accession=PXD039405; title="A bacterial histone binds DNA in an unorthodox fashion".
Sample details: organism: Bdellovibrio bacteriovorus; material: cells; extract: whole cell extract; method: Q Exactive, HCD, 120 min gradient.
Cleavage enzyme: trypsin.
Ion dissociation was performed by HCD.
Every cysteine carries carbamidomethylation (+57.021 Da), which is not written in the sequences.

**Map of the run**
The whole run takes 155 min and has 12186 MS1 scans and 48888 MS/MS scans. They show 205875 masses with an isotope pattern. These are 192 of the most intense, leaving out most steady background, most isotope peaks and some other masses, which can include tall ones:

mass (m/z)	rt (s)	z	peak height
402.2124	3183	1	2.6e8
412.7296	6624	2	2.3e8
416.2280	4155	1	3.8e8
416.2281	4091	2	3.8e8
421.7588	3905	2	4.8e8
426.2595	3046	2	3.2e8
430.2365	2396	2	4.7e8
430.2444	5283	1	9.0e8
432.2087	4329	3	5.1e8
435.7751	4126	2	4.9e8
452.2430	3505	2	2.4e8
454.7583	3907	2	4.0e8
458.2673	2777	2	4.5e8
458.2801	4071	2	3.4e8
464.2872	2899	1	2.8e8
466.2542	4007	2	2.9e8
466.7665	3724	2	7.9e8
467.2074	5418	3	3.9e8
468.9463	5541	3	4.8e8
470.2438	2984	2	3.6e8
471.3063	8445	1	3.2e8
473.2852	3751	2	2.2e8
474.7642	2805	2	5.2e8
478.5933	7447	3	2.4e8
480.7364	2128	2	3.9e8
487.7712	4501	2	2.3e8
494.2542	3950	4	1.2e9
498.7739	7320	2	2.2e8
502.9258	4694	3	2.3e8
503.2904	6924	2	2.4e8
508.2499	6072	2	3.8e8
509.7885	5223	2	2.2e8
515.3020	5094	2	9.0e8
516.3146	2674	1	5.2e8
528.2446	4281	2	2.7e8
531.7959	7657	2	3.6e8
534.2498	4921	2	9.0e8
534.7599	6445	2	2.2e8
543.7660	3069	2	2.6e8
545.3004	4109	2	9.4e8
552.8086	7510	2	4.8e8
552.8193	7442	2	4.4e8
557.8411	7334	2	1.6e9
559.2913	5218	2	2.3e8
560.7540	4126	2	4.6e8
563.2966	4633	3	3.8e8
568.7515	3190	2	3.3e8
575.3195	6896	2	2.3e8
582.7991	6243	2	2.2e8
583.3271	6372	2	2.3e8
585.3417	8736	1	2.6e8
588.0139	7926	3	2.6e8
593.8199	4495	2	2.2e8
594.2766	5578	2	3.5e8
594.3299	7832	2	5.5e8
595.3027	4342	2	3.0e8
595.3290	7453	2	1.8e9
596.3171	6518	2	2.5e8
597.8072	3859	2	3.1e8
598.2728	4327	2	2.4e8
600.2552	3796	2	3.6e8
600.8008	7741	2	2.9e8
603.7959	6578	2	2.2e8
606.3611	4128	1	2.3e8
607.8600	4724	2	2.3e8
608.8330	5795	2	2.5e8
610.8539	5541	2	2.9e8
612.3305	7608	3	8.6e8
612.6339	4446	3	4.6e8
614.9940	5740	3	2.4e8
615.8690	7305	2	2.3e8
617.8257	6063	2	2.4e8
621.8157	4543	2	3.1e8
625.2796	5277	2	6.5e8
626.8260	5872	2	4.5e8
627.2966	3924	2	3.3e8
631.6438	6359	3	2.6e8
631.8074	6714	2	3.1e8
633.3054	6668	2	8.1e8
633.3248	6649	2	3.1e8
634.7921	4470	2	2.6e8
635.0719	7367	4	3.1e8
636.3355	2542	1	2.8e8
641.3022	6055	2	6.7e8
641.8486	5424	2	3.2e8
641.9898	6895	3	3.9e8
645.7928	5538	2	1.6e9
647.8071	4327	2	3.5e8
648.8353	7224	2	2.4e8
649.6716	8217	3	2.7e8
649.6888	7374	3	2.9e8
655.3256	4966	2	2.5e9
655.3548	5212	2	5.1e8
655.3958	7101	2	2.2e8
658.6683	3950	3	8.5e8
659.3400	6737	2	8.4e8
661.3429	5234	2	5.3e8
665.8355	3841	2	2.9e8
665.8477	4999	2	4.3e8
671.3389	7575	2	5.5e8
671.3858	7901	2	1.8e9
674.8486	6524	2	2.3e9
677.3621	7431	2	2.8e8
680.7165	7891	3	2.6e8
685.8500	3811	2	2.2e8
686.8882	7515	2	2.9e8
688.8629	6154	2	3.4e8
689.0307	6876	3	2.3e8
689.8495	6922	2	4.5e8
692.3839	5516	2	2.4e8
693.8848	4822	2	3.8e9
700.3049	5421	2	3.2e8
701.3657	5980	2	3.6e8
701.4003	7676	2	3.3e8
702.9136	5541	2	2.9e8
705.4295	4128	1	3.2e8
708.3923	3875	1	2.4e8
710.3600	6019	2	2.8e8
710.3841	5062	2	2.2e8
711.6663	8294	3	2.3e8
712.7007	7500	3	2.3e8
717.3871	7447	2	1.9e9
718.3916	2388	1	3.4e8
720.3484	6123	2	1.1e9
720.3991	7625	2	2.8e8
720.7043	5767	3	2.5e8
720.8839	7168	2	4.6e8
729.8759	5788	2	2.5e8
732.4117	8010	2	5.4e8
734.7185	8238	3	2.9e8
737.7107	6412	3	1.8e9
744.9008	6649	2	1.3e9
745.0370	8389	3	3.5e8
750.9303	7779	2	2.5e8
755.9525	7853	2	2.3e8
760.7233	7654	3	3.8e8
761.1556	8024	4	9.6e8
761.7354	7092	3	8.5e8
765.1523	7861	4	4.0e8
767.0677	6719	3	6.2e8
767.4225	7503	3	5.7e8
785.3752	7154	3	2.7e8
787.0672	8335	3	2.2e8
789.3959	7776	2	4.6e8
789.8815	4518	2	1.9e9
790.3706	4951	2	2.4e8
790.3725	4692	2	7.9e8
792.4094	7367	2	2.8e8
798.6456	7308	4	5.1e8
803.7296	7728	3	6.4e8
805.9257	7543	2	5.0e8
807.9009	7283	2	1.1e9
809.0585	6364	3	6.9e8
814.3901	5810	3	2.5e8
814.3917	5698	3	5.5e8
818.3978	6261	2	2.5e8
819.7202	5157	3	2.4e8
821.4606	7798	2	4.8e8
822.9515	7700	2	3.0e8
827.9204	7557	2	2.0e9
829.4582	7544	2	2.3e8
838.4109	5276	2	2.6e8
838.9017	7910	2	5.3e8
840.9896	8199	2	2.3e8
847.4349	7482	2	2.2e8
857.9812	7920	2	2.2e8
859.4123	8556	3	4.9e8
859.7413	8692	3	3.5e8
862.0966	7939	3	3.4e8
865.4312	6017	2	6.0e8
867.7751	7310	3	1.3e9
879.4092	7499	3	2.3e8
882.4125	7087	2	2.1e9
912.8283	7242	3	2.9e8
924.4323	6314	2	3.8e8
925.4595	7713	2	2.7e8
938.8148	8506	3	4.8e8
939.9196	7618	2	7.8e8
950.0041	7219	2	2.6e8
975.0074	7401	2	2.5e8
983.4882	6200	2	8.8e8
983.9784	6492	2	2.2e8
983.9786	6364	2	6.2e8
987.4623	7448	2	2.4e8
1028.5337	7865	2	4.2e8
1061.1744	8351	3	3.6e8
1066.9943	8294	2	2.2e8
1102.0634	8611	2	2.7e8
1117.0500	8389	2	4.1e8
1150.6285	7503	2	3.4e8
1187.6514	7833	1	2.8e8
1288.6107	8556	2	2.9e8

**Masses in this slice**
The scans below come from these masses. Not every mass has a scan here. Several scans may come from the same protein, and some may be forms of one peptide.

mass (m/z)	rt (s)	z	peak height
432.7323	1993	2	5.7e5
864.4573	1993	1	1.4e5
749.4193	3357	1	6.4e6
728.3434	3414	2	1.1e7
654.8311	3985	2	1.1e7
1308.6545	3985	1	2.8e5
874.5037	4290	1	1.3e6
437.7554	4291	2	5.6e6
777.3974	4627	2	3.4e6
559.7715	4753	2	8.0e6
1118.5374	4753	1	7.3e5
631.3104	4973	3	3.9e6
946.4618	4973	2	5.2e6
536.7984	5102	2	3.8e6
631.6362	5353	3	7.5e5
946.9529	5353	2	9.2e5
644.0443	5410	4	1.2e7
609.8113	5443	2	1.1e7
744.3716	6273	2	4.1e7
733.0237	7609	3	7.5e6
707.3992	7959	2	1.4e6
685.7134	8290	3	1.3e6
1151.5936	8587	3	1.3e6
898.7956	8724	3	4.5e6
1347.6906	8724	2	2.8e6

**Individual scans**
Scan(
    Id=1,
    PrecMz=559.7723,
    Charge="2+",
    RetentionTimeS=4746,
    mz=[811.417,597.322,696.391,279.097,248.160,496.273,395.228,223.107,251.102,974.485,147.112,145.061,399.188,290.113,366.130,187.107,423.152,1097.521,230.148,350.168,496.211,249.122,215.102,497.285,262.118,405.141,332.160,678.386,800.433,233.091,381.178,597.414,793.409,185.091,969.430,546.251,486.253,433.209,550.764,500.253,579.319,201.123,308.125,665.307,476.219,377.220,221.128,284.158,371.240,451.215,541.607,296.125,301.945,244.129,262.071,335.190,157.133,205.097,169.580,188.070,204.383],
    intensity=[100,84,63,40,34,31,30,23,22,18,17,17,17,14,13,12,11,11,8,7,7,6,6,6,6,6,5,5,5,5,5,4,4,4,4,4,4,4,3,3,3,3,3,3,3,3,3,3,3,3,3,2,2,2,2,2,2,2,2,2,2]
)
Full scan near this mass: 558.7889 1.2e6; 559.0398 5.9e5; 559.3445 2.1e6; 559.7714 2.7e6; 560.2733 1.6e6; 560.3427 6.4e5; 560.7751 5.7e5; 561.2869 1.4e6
Candidate: GSYDVTTFTK [firm, 99%]
Source protein: Peptidase, M16 family (Bd1078, Q6MNZ4)
Interpreted peaks: 147.112 -> y1, 248.160 -> y2, 395.228 -> y3, 496.273 -> y4, 597.322 -> y5, 696.391 -> y6, 811.417 -> y7, 974.485 -> y8, 145.061 -> b2, 308.125 -> b3, 423.152 -> b4, 230.148 -> y2-H2O, 377.220 -> y3-H2O, 678.386 -> y6-H2O, 793.409 -> y7-H2O, 290.113 -> b3-H2O, 405.141 -> b4-H2O, 550.764 -> prec-H2O(2+), 187.107 -> DV-CO internal, 201.123 -> VT internal, 215.102 -> DV internal, 221.128 -> TF-CO internal, 223.107 -> SY-CO internal, 233.091 -> SY-H2O internal, 249.122 -> TF internal, 251.102 -> SY internal, 279.097 -> YD internal, 332.160 -> TTF-H2O internal, 350.168 -> TTF internal, 366.130 -> SYD internal, 451.215 -> TTFT internal

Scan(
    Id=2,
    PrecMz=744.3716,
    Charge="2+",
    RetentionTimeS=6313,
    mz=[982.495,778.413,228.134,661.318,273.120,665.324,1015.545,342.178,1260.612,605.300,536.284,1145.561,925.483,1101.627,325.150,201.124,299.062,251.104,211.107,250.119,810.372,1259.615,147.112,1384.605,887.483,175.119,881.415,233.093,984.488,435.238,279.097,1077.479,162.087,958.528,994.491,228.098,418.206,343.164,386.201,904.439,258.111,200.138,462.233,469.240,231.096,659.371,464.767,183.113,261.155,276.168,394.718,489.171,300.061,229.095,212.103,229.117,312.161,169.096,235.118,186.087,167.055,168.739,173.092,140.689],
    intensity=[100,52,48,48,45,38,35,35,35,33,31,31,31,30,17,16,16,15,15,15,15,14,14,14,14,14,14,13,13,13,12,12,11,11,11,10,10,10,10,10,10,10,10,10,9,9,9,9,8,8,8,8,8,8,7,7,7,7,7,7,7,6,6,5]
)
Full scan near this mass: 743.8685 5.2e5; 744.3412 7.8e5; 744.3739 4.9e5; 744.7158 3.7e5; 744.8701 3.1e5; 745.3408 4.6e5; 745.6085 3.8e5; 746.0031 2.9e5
Candidate: no reliable match

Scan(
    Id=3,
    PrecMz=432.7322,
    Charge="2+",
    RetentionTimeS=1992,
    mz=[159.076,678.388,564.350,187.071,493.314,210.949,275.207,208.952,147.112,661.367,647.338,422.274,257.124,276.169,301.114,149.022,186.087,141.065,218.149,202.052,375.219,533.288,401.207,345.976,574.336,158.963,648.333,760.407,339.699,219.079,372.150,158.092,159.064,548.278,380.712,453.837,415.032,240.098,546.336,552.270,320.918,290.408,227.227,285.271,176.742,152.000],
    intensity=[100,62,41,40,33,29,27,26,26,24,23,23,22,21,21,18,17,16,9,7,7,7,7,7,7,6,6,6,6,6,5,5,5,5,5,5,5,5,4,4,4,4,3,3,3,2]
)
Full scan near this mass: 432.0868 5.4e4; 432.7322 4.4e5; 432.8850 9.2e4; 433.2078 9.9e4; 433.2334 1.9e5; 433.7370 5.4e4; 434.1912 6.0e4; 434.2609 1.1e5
Candidate: DANAAFKK [firm, 99%]
Source protein: Peptidase, M16 family (Bd1078, Q6MNZ4)
Interpreted peaks: 147.112 -> y1, 275.207 -> y2, 422.274 -> y3, 493.314 -> y4, 564.350 -> y5, 678.388 -> y6, 339.699 -> y6(2+), 375.219 -> y7(2+), 187.071 -> b2, 301.114 -> b3, 372.150 -> b4, 661.367 -> y6-NH3, 159.076 -> a2, 158.092 -> AN-CO internal, 186.087 -> AN internal, 257.124 -> ANA internal, 276.169 -> FK internal

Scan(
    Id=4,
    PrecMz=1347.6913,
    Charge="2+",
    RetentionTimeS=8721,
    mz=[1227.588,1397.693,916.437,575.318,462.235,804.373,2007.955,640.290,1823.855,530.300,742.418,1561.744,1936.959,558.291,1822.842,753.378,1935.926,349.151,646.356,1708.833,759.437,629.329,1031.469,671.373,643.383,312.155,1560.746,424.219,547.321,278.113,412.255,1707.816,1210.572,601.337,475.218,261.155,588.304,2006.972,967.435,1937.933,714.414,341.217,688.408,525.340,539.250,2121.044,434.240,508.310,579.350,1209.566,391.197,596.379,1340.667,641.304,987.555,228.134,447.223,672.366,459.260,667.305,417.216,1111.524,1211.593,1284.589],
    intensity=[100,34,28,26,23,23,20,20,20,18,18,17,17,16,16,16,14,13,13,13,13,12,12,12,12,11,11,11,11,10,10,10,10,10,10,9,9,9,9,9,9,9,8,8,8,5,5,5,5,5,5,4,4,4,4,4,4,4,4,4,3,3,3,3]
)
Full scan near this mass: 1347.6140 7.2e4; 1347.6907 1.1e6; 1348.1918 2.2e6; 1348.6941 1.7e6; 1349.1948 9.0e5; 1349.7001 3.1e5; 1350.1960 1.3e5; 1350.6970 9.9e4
Candidate: LAYNLLALDFYGIPVDYLTDYNK [firm, 99%]
Source protein: Peptidase, M16 family (Bd1078, Q6MNZ4)
Interpreted peaks: 261.155 -> y2, 424.219 -> y3, 539.250 -> y4, 640.290 -> y5, 753.378 -> y6, 916.437 -> y7, 1031.469 -> y8, 1227.588 -> y10, 1340.667 -> y11, 1397.693 -> y12, 1560.746 -> y13, 1707.816 -> y14, 1822.842 -> y15, 1935.926 -> y16, 2006.972 -> y17, 462.235 -> b4, 575.318 -> b5, 688.408 -> b6, 759.437 -> b7, 987.555 -> b9, 1209.566 -> y10-H2O, 1210.572 -> y10-NH3, 558.291 -> b5-NH3, 671.373 -> b6-NH3, 742.418 -> b7-NH3, 434.240 -> a4, 547.321 -> a5, 228.134 -> NL internal, 278.113 -> YN internal, 312.155 -> PVD internal, 341.217 -> NLL internal, 349.151 -> AYN internal, 391.197 -> YNL internal, 412.255 -> NLLA internal, 447.223 -> ALDF internal, 475.218 -> PVDY internal, 588.304 -> PVDYL internal, 1561.744 -> y13 13C, 1708.833 -> y14 13C, 1823.855 -> y15 13C

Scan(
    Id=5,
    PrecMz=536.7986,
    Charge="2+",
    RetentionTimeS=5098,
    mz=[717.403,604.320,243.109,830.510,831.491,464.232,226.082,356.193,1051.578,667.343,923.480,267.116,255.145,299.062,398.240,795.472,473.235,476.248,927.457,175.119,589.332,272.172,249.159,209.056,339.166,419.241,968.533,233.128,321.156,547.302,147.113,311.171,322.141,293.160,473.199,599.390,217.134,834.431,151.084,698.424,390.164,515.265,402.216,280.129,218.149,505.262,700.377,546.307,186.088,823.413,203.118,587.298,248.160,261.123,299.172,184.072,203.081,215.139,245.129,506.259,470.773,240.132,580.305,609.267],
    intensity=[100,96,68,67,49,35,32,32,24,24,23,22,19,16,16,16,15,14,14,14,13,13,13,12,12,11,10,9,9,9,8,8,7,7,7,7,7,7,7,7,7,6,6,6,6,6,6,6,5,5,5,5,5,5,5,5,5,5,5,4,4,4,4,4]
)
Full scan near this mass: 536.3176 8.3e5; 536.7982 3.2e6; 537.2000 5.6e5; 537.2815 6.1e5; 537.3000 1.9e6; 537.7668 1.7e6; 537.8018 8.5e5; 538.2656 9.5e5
Candidate: NQLIGQFPR [firm, 99%]
Source protein: Peptidase, M16 family (Bd1078, Q6MNZ4)
Interpreted peaks: 175.119 -> y1, 272.172 -> y2, 419.241 -> y3, 547.302 -> y4, 604.320 -> y5, 717.403 -> y6, 243.109 -> b2, 356.193 -> b3, 255.145 -> y2-NH3, 402.216 -> y3-NH3, 587.298 -> y5-NH3, 700.377 -> y6-NH3, 226.082 -> b2-NH3, 339.166 -> b3-NH3, 186.088 -> GQ internal, 217.134 -> FP-CO internal, 245.129 -> FP internal, 299.172 -> IGQ internal

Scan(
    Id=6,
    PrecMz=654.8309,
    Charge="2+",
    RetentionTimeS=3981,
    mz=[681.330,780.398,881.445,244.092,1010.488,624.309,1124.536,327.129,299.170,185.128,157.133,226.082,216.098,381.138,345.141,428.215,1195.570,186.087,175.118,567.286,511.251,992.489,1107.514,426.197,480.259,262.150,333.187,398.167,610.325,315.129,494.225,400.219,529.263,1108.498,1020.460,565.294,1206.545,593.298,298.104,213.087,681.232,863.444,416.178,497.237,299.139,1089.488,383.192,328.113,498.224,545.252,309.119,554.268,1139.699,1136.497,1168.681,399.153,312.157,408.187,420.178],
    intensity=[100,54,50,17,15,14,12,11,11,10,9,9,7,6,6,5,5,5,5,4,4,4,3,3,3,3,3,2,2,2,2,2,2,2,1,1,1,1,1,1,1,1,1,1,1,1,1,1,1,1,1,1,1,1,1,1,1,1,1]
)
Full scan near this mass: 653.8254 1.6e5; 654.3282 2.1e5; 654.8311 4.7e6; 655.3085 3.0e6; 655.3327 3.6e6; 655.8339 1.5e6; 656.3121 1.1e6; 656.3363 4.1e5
Candidate: LANETVGGSFASR [firm, 99%]
Source protein: Peptidase, M16 family (Bd1078, Q6MNZ4)
Interpreted peaks: 175.118 -> y1, 262.150 -> y2, 333.187 -> y3, 480.259 -> y4, 567.286 -> y5, 624.309 -> y6, 681.330 -> y7, 780.398 -> y8, 881.445 -> y9, 1010.488 -> y10, 1124.536 -> y11, 1195.570 -> y12, 185.128 -> b2, 299.170 -> b3, 428.215 -> b4, 529.263 -> b5, 497.237 -> y10-NH3(2+), 1107.514 -> y11-NH3, 511.251 -> b5-H2O, 157.133 -> a2, 400.219 -> a4, 186.087 -> AN internal, 216.098 -> NE-CO internal, 226.082 -> NE-H2O internal, 244.092 -> NE internal, 315.129 -> ANE internal, 327.129 -> NET-H2O internal, 345.141 -> NET internal, 416.178 -> ANET internal

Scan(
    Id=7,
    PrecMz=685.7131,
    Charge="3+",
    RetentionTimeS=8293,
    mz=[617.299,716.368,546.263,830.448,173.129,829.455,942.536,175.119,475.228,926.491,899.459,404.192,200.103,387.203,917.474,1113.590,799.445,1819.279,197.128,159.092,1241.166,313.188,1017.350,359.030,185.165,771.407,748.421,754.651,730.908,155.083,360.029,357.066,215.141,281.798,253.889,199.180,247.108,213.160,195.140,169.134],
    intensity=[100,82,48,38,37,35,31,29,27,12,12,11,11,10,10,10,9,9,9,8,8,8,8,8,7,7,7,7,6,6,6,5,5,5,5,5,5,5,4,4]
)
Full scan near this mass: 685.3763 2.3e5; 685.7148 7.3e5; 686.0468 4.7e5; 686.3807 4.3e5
Candidate: GAALQELSFPVLIVAAANDR [firm, 99%]
Source protein: Putative hydrolase (catD, Q6MPE5)
Interpreted peaks: 175.119 -> y1, 404.192 -> y3, 475.228 -> y4, 546.263 -> y5, 617.299 -> y6, 716.368 -> y7, 829.455 -> y8, 942.536 -> y9, 200.103 -> b3, 313.188 -> b4, 917.474 -> b9, 1113.590 -> b11, 799.445 -> y15-NH3(2+), 899.459 -> b9-H2O, 169.134 -> PV-CO internal, 185.165 -> VL-CO internal, 197.128 -> PV internal, 213.160 -> VL internal

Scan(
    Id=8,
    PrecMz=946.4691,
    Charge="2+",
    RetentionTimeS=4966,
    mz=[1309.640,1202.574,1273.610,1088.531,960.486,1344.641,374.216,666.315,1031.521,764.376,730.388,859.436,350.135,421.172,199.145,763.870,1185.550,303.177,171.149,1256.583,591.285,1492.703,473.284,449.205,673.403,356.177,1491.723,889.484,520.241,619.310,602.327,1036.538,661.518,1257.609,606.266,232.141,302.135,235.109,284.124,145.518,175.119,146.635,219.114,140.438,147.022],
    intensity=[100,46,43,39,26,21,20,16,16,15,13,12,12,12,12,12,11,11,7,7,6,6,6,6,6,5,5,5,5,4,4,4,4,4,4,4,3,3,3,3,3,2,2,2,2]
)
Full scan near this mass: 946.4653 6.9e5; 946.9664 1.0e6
Candidate: VVSDFAANGATEQEVAAGR [good, 90%]
Source protein: Peptidase, M16 family (Bd1078, Q6MNZ4)
Interpreted peaks: 175.119 -> y1, 232.141 -> y2, 303.177 -> y3, 374.216 -> y4, 473.284 -> y5, 602.327 -> y6, 730.388 -> y7, 859.436 -> y8, 960.486 -> y9, 1031.521 -> y10, 1088.531 -> y11, 1202.574 -> y12, 1273.610 -> y13, 1344.641 -> y14, 1491.723 -> y15, 199.145 -> b2, 619.310 -> b6, 1185.550 -> y12-NH3, 1256.583 -> y13-NH3, 171.149 -> a2, 219.114 -> FA internal, 284.124 -> VSD-H2O internal, 302.135 -> VSD internal, 350.135 -> SDF internal, 421.172 -> SDFA internal, 449.205 -> VSDF internal

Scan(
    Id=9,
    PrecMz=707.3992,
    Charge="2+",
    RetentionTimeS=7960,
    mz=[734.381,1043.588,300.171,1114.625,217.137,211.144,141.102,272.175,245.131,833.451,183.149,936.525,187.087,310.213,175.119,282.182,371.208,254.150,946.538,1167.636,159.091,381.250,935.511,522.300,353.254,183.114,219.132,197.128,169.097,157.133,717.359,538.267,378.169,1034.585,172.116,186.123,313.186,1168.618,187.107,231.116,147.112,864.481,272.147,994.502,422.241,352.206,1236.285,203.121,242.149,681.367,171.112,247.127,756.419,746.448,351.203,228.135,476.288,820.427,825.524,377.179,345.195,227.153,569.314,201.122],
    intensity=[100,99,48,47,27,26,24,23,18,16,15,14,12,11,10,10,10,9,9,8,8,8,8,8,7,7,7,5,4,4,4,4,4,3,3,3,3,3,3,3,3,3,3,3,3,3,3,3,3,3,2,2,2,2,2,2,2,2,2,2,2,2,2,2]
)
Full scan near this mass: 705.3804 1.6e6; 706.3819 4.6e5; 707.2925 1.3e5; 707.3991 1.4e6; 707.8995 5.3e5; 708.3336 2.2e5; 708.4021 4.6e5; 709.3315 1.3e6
Candidate: LWAPLVPVFSER [firm, 99%]
Source protein: Putative hydrolase (catD, Q6MPE5)
Interpreted peaks: 175.119 -> y1, 538.267 -> y4, 734.381 -> y6, 833.451 -> y7, 946.538 -> y8, 1043.588 -> y9, 522.300 -> y9(2+), 1114.625 -> y10, 300.171 -> b2, 371.208 -> b3, 717.359 -> y6-NH3, 272.175 -> a2, 141.102 -> AP-CO internal, 169.097 -> AP internal, 183.149 -> PL-CO internal, 197.128 -> VP internal, 211.144 -> PL internal, 282.182 -> APL internal, 310.213 -> PLV internal, 381.250 -> APLV internal, 159.091 -> Imm-W

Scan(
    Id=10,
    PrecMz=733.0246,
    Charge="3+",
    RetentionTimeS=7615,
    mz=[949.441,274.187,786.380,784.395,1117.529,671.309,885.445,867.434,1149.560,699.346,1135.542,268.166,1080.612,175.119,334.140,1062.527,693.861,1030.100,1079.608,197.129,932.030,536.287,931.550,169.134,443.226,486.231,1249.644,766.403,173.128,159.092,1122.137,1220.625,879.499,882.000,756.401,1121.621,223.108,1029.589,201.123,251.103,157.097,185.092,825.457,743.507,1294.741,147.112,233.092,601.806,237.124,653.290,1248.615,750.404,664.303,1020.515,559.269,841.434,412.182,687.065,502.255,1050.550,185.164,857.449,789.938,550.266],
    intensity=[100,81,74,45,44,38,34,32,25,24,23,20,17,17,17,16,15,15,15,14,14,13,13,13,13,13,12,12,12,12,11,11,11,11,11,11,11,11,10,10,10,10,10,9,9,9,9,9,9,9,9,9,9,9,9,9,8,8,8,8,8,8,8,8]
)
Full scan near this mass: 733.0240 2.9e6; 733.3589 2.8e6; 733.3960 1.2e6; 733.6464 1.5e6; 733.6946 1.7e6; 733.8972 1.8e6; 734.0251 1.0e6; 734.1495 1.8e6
Candidate: VRDDQGLTYSIYSYFDVR [firm, 99%]
Source protein: Peptidase, M16 family (Bd1078, Q6MNZ4)
Interpreted peaks: 175.119 -> y1, 274.187 -> y2, 536.287 -> y4, 699.346 -> y5, 786.380 -> y6, 949.441 -> y7, 1062.527 -> y8, 1149.560 -> y9, 486.231 -> b4, 671.309 -> b6, 784.395 -> b7, 885.445 -> b8, 443.226 -> b8(2+), 1135.542 -> b10, 1248.615 -> b11, 867.434 -> b8-H2O, 1117.529 -> b10-H2O, 559.269 -> b10-H2O(2+), 756.401 -> a7, 857.449 -> a8, 1220.625 -> a11, 173.128 -> SI-CO internal, 201.123 -> SI internal, 223.108 -> YS-CO internal, 233.092 -> YS-H2O internal, 251.103 -> YS internal

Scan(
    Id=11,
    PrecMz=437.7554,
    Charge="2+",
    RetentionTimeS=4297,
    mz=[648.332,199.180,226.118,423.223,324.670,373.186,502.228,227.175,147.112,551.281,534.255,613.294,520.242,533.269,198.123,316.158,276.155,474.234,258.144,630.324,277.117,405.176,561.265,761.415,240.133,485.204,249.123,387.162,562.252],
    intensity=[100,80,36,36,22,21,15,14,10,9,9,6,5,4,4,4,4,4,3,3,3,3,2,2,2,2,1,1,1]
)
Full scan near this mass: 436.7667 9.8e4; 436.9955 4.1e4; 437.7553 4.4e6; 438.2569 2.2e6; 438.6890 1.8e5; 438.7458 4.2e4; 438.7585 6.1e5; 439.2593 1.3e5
Candidate: IIPQFEK [firm, 99%]
Source protein: Peptidase, M16 family (Bd1078, Q6MNZ4)
Interpreted peaks: 147.112 -> y1, 276.155 -> y2, 423.223 -> y3, 551.281 -> y4, 648.332 -> y5, 324.670 -> y5(2+), 761.415 -> y6, 227.175 -> b2, 258.144 -> y2-H2O, 533.269 -> y4-H2O, 534.255 -> y4-NH3, 630.324 -> y5-H2O, 316.158 -> y5-NH3(2+), 199.180 -> a2, 198.123 -> PQ-CO internal, 226.118 -> PQ internal, 249.123 -> FE-CO internal, 277.117 -> FE internal, 373.186 -> PQF internal, 387.162 -> QFE-H2O internal, 405.176 -> QFE internal, 502.228 -> PQFE internal

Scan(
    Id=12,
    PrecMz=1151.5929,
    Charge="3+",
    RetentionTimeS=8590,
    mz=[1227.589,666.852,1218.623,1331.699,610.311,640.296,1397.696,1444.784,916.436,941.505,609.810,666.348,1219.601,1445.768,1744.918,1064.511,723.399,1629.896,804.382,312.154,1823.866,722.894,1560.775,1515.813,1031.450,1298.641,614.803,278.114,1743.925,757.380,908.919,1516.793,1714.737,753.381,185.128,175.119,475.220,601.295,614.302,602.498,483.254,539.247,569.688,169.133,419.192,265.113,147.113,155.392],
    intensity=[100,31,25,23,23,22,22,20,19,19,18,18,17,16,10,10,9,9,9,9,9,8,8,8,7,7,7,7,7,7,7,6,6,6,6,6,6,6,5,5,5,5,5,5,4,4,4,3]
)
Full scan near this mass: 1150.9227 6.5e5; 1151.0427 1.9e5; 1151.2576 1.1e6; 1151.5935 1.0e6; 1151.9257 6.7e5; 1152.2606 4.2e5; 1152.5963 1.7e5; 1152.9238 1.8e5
Candidate: AIETADRLAYNLLALDFYGIPVDYLTDYNK isolated at M+2 [firm, 99%]
Source protein: Peptidase, M16 family (Bd1078, Q6MNZ4)
Interpreted peaks: 147.113 -> y1, 539.247 -> y4, 640.296 -> y5, 753.381 -> y6, 916.436 -> y7, 1227.589 -> y10, 614.302 -> y10(2+), 1397.696 -> y12, 1560.775 -> y13, 185.128 -> b2, 757.380 -> b7, 941.505 -> b9, 1218.623 -> b11, 609.810 -> b11(2+), 1331.699 -> b12, 666.348 -> b12(2+), 1444.784 -> b13, 722.894 -> b13(2+), 1515.813 -> b14, 1743.925 -> b16, 278.114 -> YN internal, 312.154 -> PVD internal, 475.220 -> PVDY internal, 610.311 -> b11(2+) 13C, 614.803 -> y10(2+) 13C, 666.852 -> b12(2+) 13C, 723.399 -> b13(2+) 13C, 1744.918 -> b16 13C

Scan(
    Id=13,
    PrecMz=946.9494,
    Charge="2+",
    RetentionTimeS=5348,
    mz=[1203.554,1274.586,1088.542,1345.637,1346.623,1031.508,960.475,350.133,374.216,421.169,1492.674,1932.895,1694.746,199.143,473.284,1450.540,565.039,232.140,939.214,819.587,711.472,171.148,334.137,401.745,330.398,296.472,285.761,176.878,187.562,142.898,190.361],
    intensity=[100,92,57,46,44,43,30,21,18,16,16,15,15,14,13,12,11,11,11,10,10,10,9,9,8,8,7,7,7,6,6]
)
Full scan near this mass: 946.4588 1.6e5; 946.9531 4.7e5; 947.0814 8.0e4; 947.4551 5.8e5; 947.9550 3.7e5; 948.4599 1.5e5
Relative to scan 8, the neutral mass is about 0.96 Da heavier. Shared peaks include scan 8's b2, y2, y4, y5, y9, y10 and y11. Shifted by that mass: scan 8's y12 to 1203.554, y13 to 1274.586, y15 to 1492.674.
Candidate: VVSDFAAN(deam)GATEQEVAAGR [firm, 99%]
Source protein: Peptidase, M16 family (Bd1078, Q6MNZ4)
Interpreted peaks: 232.140 -> y2, 374.216 -> y4, 473.284 -> y5, 960.475 -> y9, 1031.508 -> y10, 1088.542 -> y11, 1203.554 -> y12, 1274.586 -> y13, 1345.637 -> y14, 1492.674 -> y15, 1694.746 -> y17, 199.143 -> b2, 171.148 -> a2, 334.137 -> DFA internal, 350.133 -> SDF internal, 421.169 -> SDFA internal

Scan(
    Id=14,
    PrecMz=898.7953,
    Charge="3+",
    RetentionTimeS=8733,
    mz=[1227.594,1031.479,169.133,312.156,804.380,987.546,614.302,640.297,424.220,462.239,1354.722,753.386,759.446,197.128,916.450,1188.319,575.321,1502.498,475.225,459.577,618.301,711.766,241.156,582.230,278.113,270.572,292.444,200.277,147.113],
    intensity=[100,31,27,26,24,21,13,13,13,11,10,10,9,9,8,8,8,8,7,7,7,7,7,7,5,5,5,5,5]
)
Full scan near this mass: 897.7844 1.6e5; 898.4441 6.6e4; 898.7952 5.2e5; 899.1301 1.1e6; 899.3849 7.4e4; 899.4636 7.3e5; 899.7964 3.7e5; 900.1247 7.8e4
Same neutral mass as scan 4, at another charge and at about the same time. Shared peaks include that scan's b7, b9, y3, y5, y6, y7, y8 and y10.
Candidate: LAYNLLALDFYGIPVDYLTDYNK [firm, 99%]
Source protein: Peptidase, M16 family (Bd1078, Q6MNZ4)
Interpreted peaks: 147.113 -> y1, 424.220 -> y3, 640.297 -> y5, 753.386 -> y6, 916.450 -> y7, 1031.479 -> y8, 1227.594 -> y10, 614.302 -> y10(2+), 462.239 -> b4, 575.321 -> b5, 759.446 -> b7, 987.546 -> b9, 1354.722 -> b12, 169.133 -> PV-CO internal, 197.128 -> PV internal, 278.113 -> YN internal, 312.156 -> PVD internal

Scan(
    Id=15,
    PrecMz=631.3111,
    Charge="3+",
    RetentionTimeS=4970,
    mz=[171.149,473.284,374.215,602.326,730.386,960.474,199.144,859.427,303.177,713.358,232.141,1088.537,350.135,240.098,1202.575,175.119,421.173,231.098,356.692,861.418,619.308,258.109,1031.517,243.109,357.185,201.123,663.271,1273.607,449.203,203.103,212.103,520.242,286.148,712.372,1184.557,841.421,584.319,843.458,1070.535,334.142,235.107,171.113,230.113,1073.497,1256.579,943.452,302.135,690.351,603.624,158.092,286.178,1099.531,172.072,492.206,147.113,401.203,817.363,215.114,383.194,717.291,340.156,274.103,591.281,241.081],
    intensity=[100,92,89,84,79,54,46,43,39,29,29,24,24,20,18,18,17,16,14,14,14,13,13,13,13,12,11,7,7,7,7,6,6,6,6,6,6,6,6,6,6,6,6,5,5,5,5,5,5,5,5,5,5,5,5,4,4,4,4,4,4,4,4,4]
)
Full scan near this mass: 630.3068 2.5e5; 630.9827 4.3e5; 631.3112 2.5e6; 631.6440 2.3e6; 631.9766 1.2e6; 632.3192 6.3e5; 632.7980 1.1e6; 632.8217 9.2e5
Same neutral mass as scan 8, at another charge and at about the same time. Shared peaks include that scan's y6, y7, y8, y9, y10, y11, y12 and y13.
Candidate: VVSDFAANGATEQEVAAGR [firm, 99%]
Source protein: Peptidase, M16 family (Bd1078, Q6MNZ4)
Interpreted peaks: 175.119 -> y1, 232.141 -> y2, 303.177 -> y3, 374.215 -> y4, 473.284 -> y5, 602.326 -> y6, 730.386 -> y7, 859.427 -> y8, 960.474 -> y9, 1031.517 -> y10, 1088.537 -> y11, 1202.575 -> y12, 1273.607 -> y13, 199.144 -> b2, 286.178 -> b3, 401.203 -> b4, 619.308 -> b6, 690.351 -> b7, 861.418 -> b9, 158.092 -> y1-NH3, 215.114 -> y2-NH3, 286.148 -> y3-NH3, 357.185 -> y4-NH3, 584.319 -> y6-H2O, 712.372 -> y7-H2O, 713.358 -> y7-NH3, 356.692 -> y7-H2O(2+), 841.421 -> y8-H2O, 943.452 -> y9-NH3, 1070.535 -> y11-H2O, 1184.557 -> y12-H2O, 1256.579 -> y13-NH3, 383.194 -> b4-H2O, 171.149 -> a2, 171.113 -> VA internal, 172.072 -> NG internal, 203.103 -> TE-CO internal, 212.103 -> GAT-H2O internal, 230.113 -> GAT internal, 231.098 -> TE internal, 240.098 -> EQ-H2O internal, 243.109 -> ANG internal, 258.109 -> EQ internal, 302.135 -> VSD internal, 334.142 -> DFA internal, 350.135 -> SDF internal, 421.173 -> SDFA internal, 449.203 -> VSDF internal

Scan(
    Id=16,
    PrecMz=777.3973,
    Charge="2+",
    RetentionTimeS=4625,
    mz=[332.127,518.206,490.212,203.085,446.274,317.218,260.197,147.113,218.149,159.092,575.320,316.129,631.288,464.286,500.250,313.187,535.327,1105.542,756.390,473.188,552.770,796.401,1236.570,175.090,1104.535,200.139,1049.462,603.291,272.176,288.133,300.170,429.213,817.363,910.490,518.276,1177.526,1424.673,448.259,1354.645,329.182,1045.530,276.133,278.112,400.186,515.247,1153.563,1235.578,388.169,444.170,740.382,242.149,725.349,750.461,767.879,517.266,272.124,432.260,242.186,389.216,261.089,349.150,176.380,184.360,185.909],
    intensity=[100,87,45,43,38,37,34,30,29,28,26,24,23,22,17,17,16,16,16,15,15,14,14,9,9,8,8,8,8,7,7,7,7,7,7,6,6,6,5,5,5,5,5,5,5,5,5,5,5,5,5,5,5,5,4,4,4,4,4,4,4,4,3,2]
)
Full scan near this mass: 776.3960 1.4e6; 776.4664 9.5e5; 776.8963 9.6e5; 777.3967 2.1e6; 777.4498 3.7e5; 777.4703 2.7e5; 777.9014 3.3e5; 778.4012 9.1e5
Candidate: no reliable match

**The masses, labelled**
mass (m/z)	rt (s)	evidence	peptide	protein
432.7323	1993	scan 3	DANAAFKK	Peptidase, M16 family (Q6MNZ4)
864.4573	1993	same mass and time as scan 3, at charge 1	DANAAFKK	Peptidase, M16 family (Q6MNZ4)
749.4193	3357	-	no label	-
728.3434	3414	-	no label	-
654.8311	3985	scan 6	LANETVGGSFASR	Peptidase, M16 family (Q6MNZ4)
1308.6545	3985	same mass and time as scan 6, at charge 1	LANETVGGSFASR	Peptidase, M16 family (Q6MNZ4)
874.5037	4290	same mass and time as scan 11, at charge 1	IIPQFEK	Peptidase, M16 family (Q6MNZ4)
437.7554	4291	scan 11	IIPQFEK	Peptidase, M16 family (Q6MNZ4)
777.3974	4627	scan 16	no label	-
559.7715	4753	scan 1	GSYDVTTFTK	Peptidase, M16 family (Q6MNZ4)
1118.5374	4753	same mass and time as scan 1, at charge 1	GSYDVTTFTK	Peptidase, M16 family (Q6MNZ4)
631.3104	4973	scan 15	VVSDFAANGATEQEVAAGR	Peptidase, M16 family (Q6MNZ4)
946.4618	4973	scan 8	VVSDFAANGATEQEVAAGR	Peptidase, M16 family (Q6MNZ4)
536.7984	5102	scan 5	NQLIGQFPR	Peptidase, M16 family (Q6MNZ4)
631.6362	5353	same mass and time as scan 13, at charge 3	VVSDFAAN(deam)GATEQEVAAGR	Peptidase, M16 family (Q6MNZ4)
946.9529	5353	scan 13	VVSDFAAN(deam)GATEQEVAAGR	Peptidase, M16 family (Q6MNZ4)
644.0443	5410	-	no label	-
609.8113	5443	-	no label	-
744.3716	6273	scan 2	no label	-
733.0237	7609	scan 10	VRDDQGLTYSIYSYFDVR	Peptidase, M16 family (Q6MNZ4)
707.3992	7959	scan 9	LWAPLVPVFSER	catD
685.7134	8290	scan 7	GAALQELSFPVLIVAAANDR	catD
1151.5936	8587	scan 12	AIETADRLAYNLLALDFYGIPVDYLTDYNK isolated at M+2	Peptidase, M16 family (Q6MNZ4)
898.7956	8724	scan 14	LAYNLLALDFYGIPVDYLTDYNK	Peptidase, M16 family (Q6MNZ4)
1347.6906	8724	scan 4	LAYNLLALDFYGIPVDYLTDYNK	Peptidase, M16 family (Q6MNZ4)

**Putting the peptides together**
- Scans 1, 3, 4, 5, 6, 8, 10, 11, 12, 13, 14 and 15: 9 peptides of Peptidase, M16 family (Bd1078, Q6MNZ4). These scans cover residues 307-319, 324-341, 345-354, 368-425, 434-441 and 458-464 of its 473 residues.
- Scans 7 and 9: 2 peptides of Putative hydrolase (catD, Q6MPE5). These scans cover residues 19-30 and 167-186 of its 233 residues.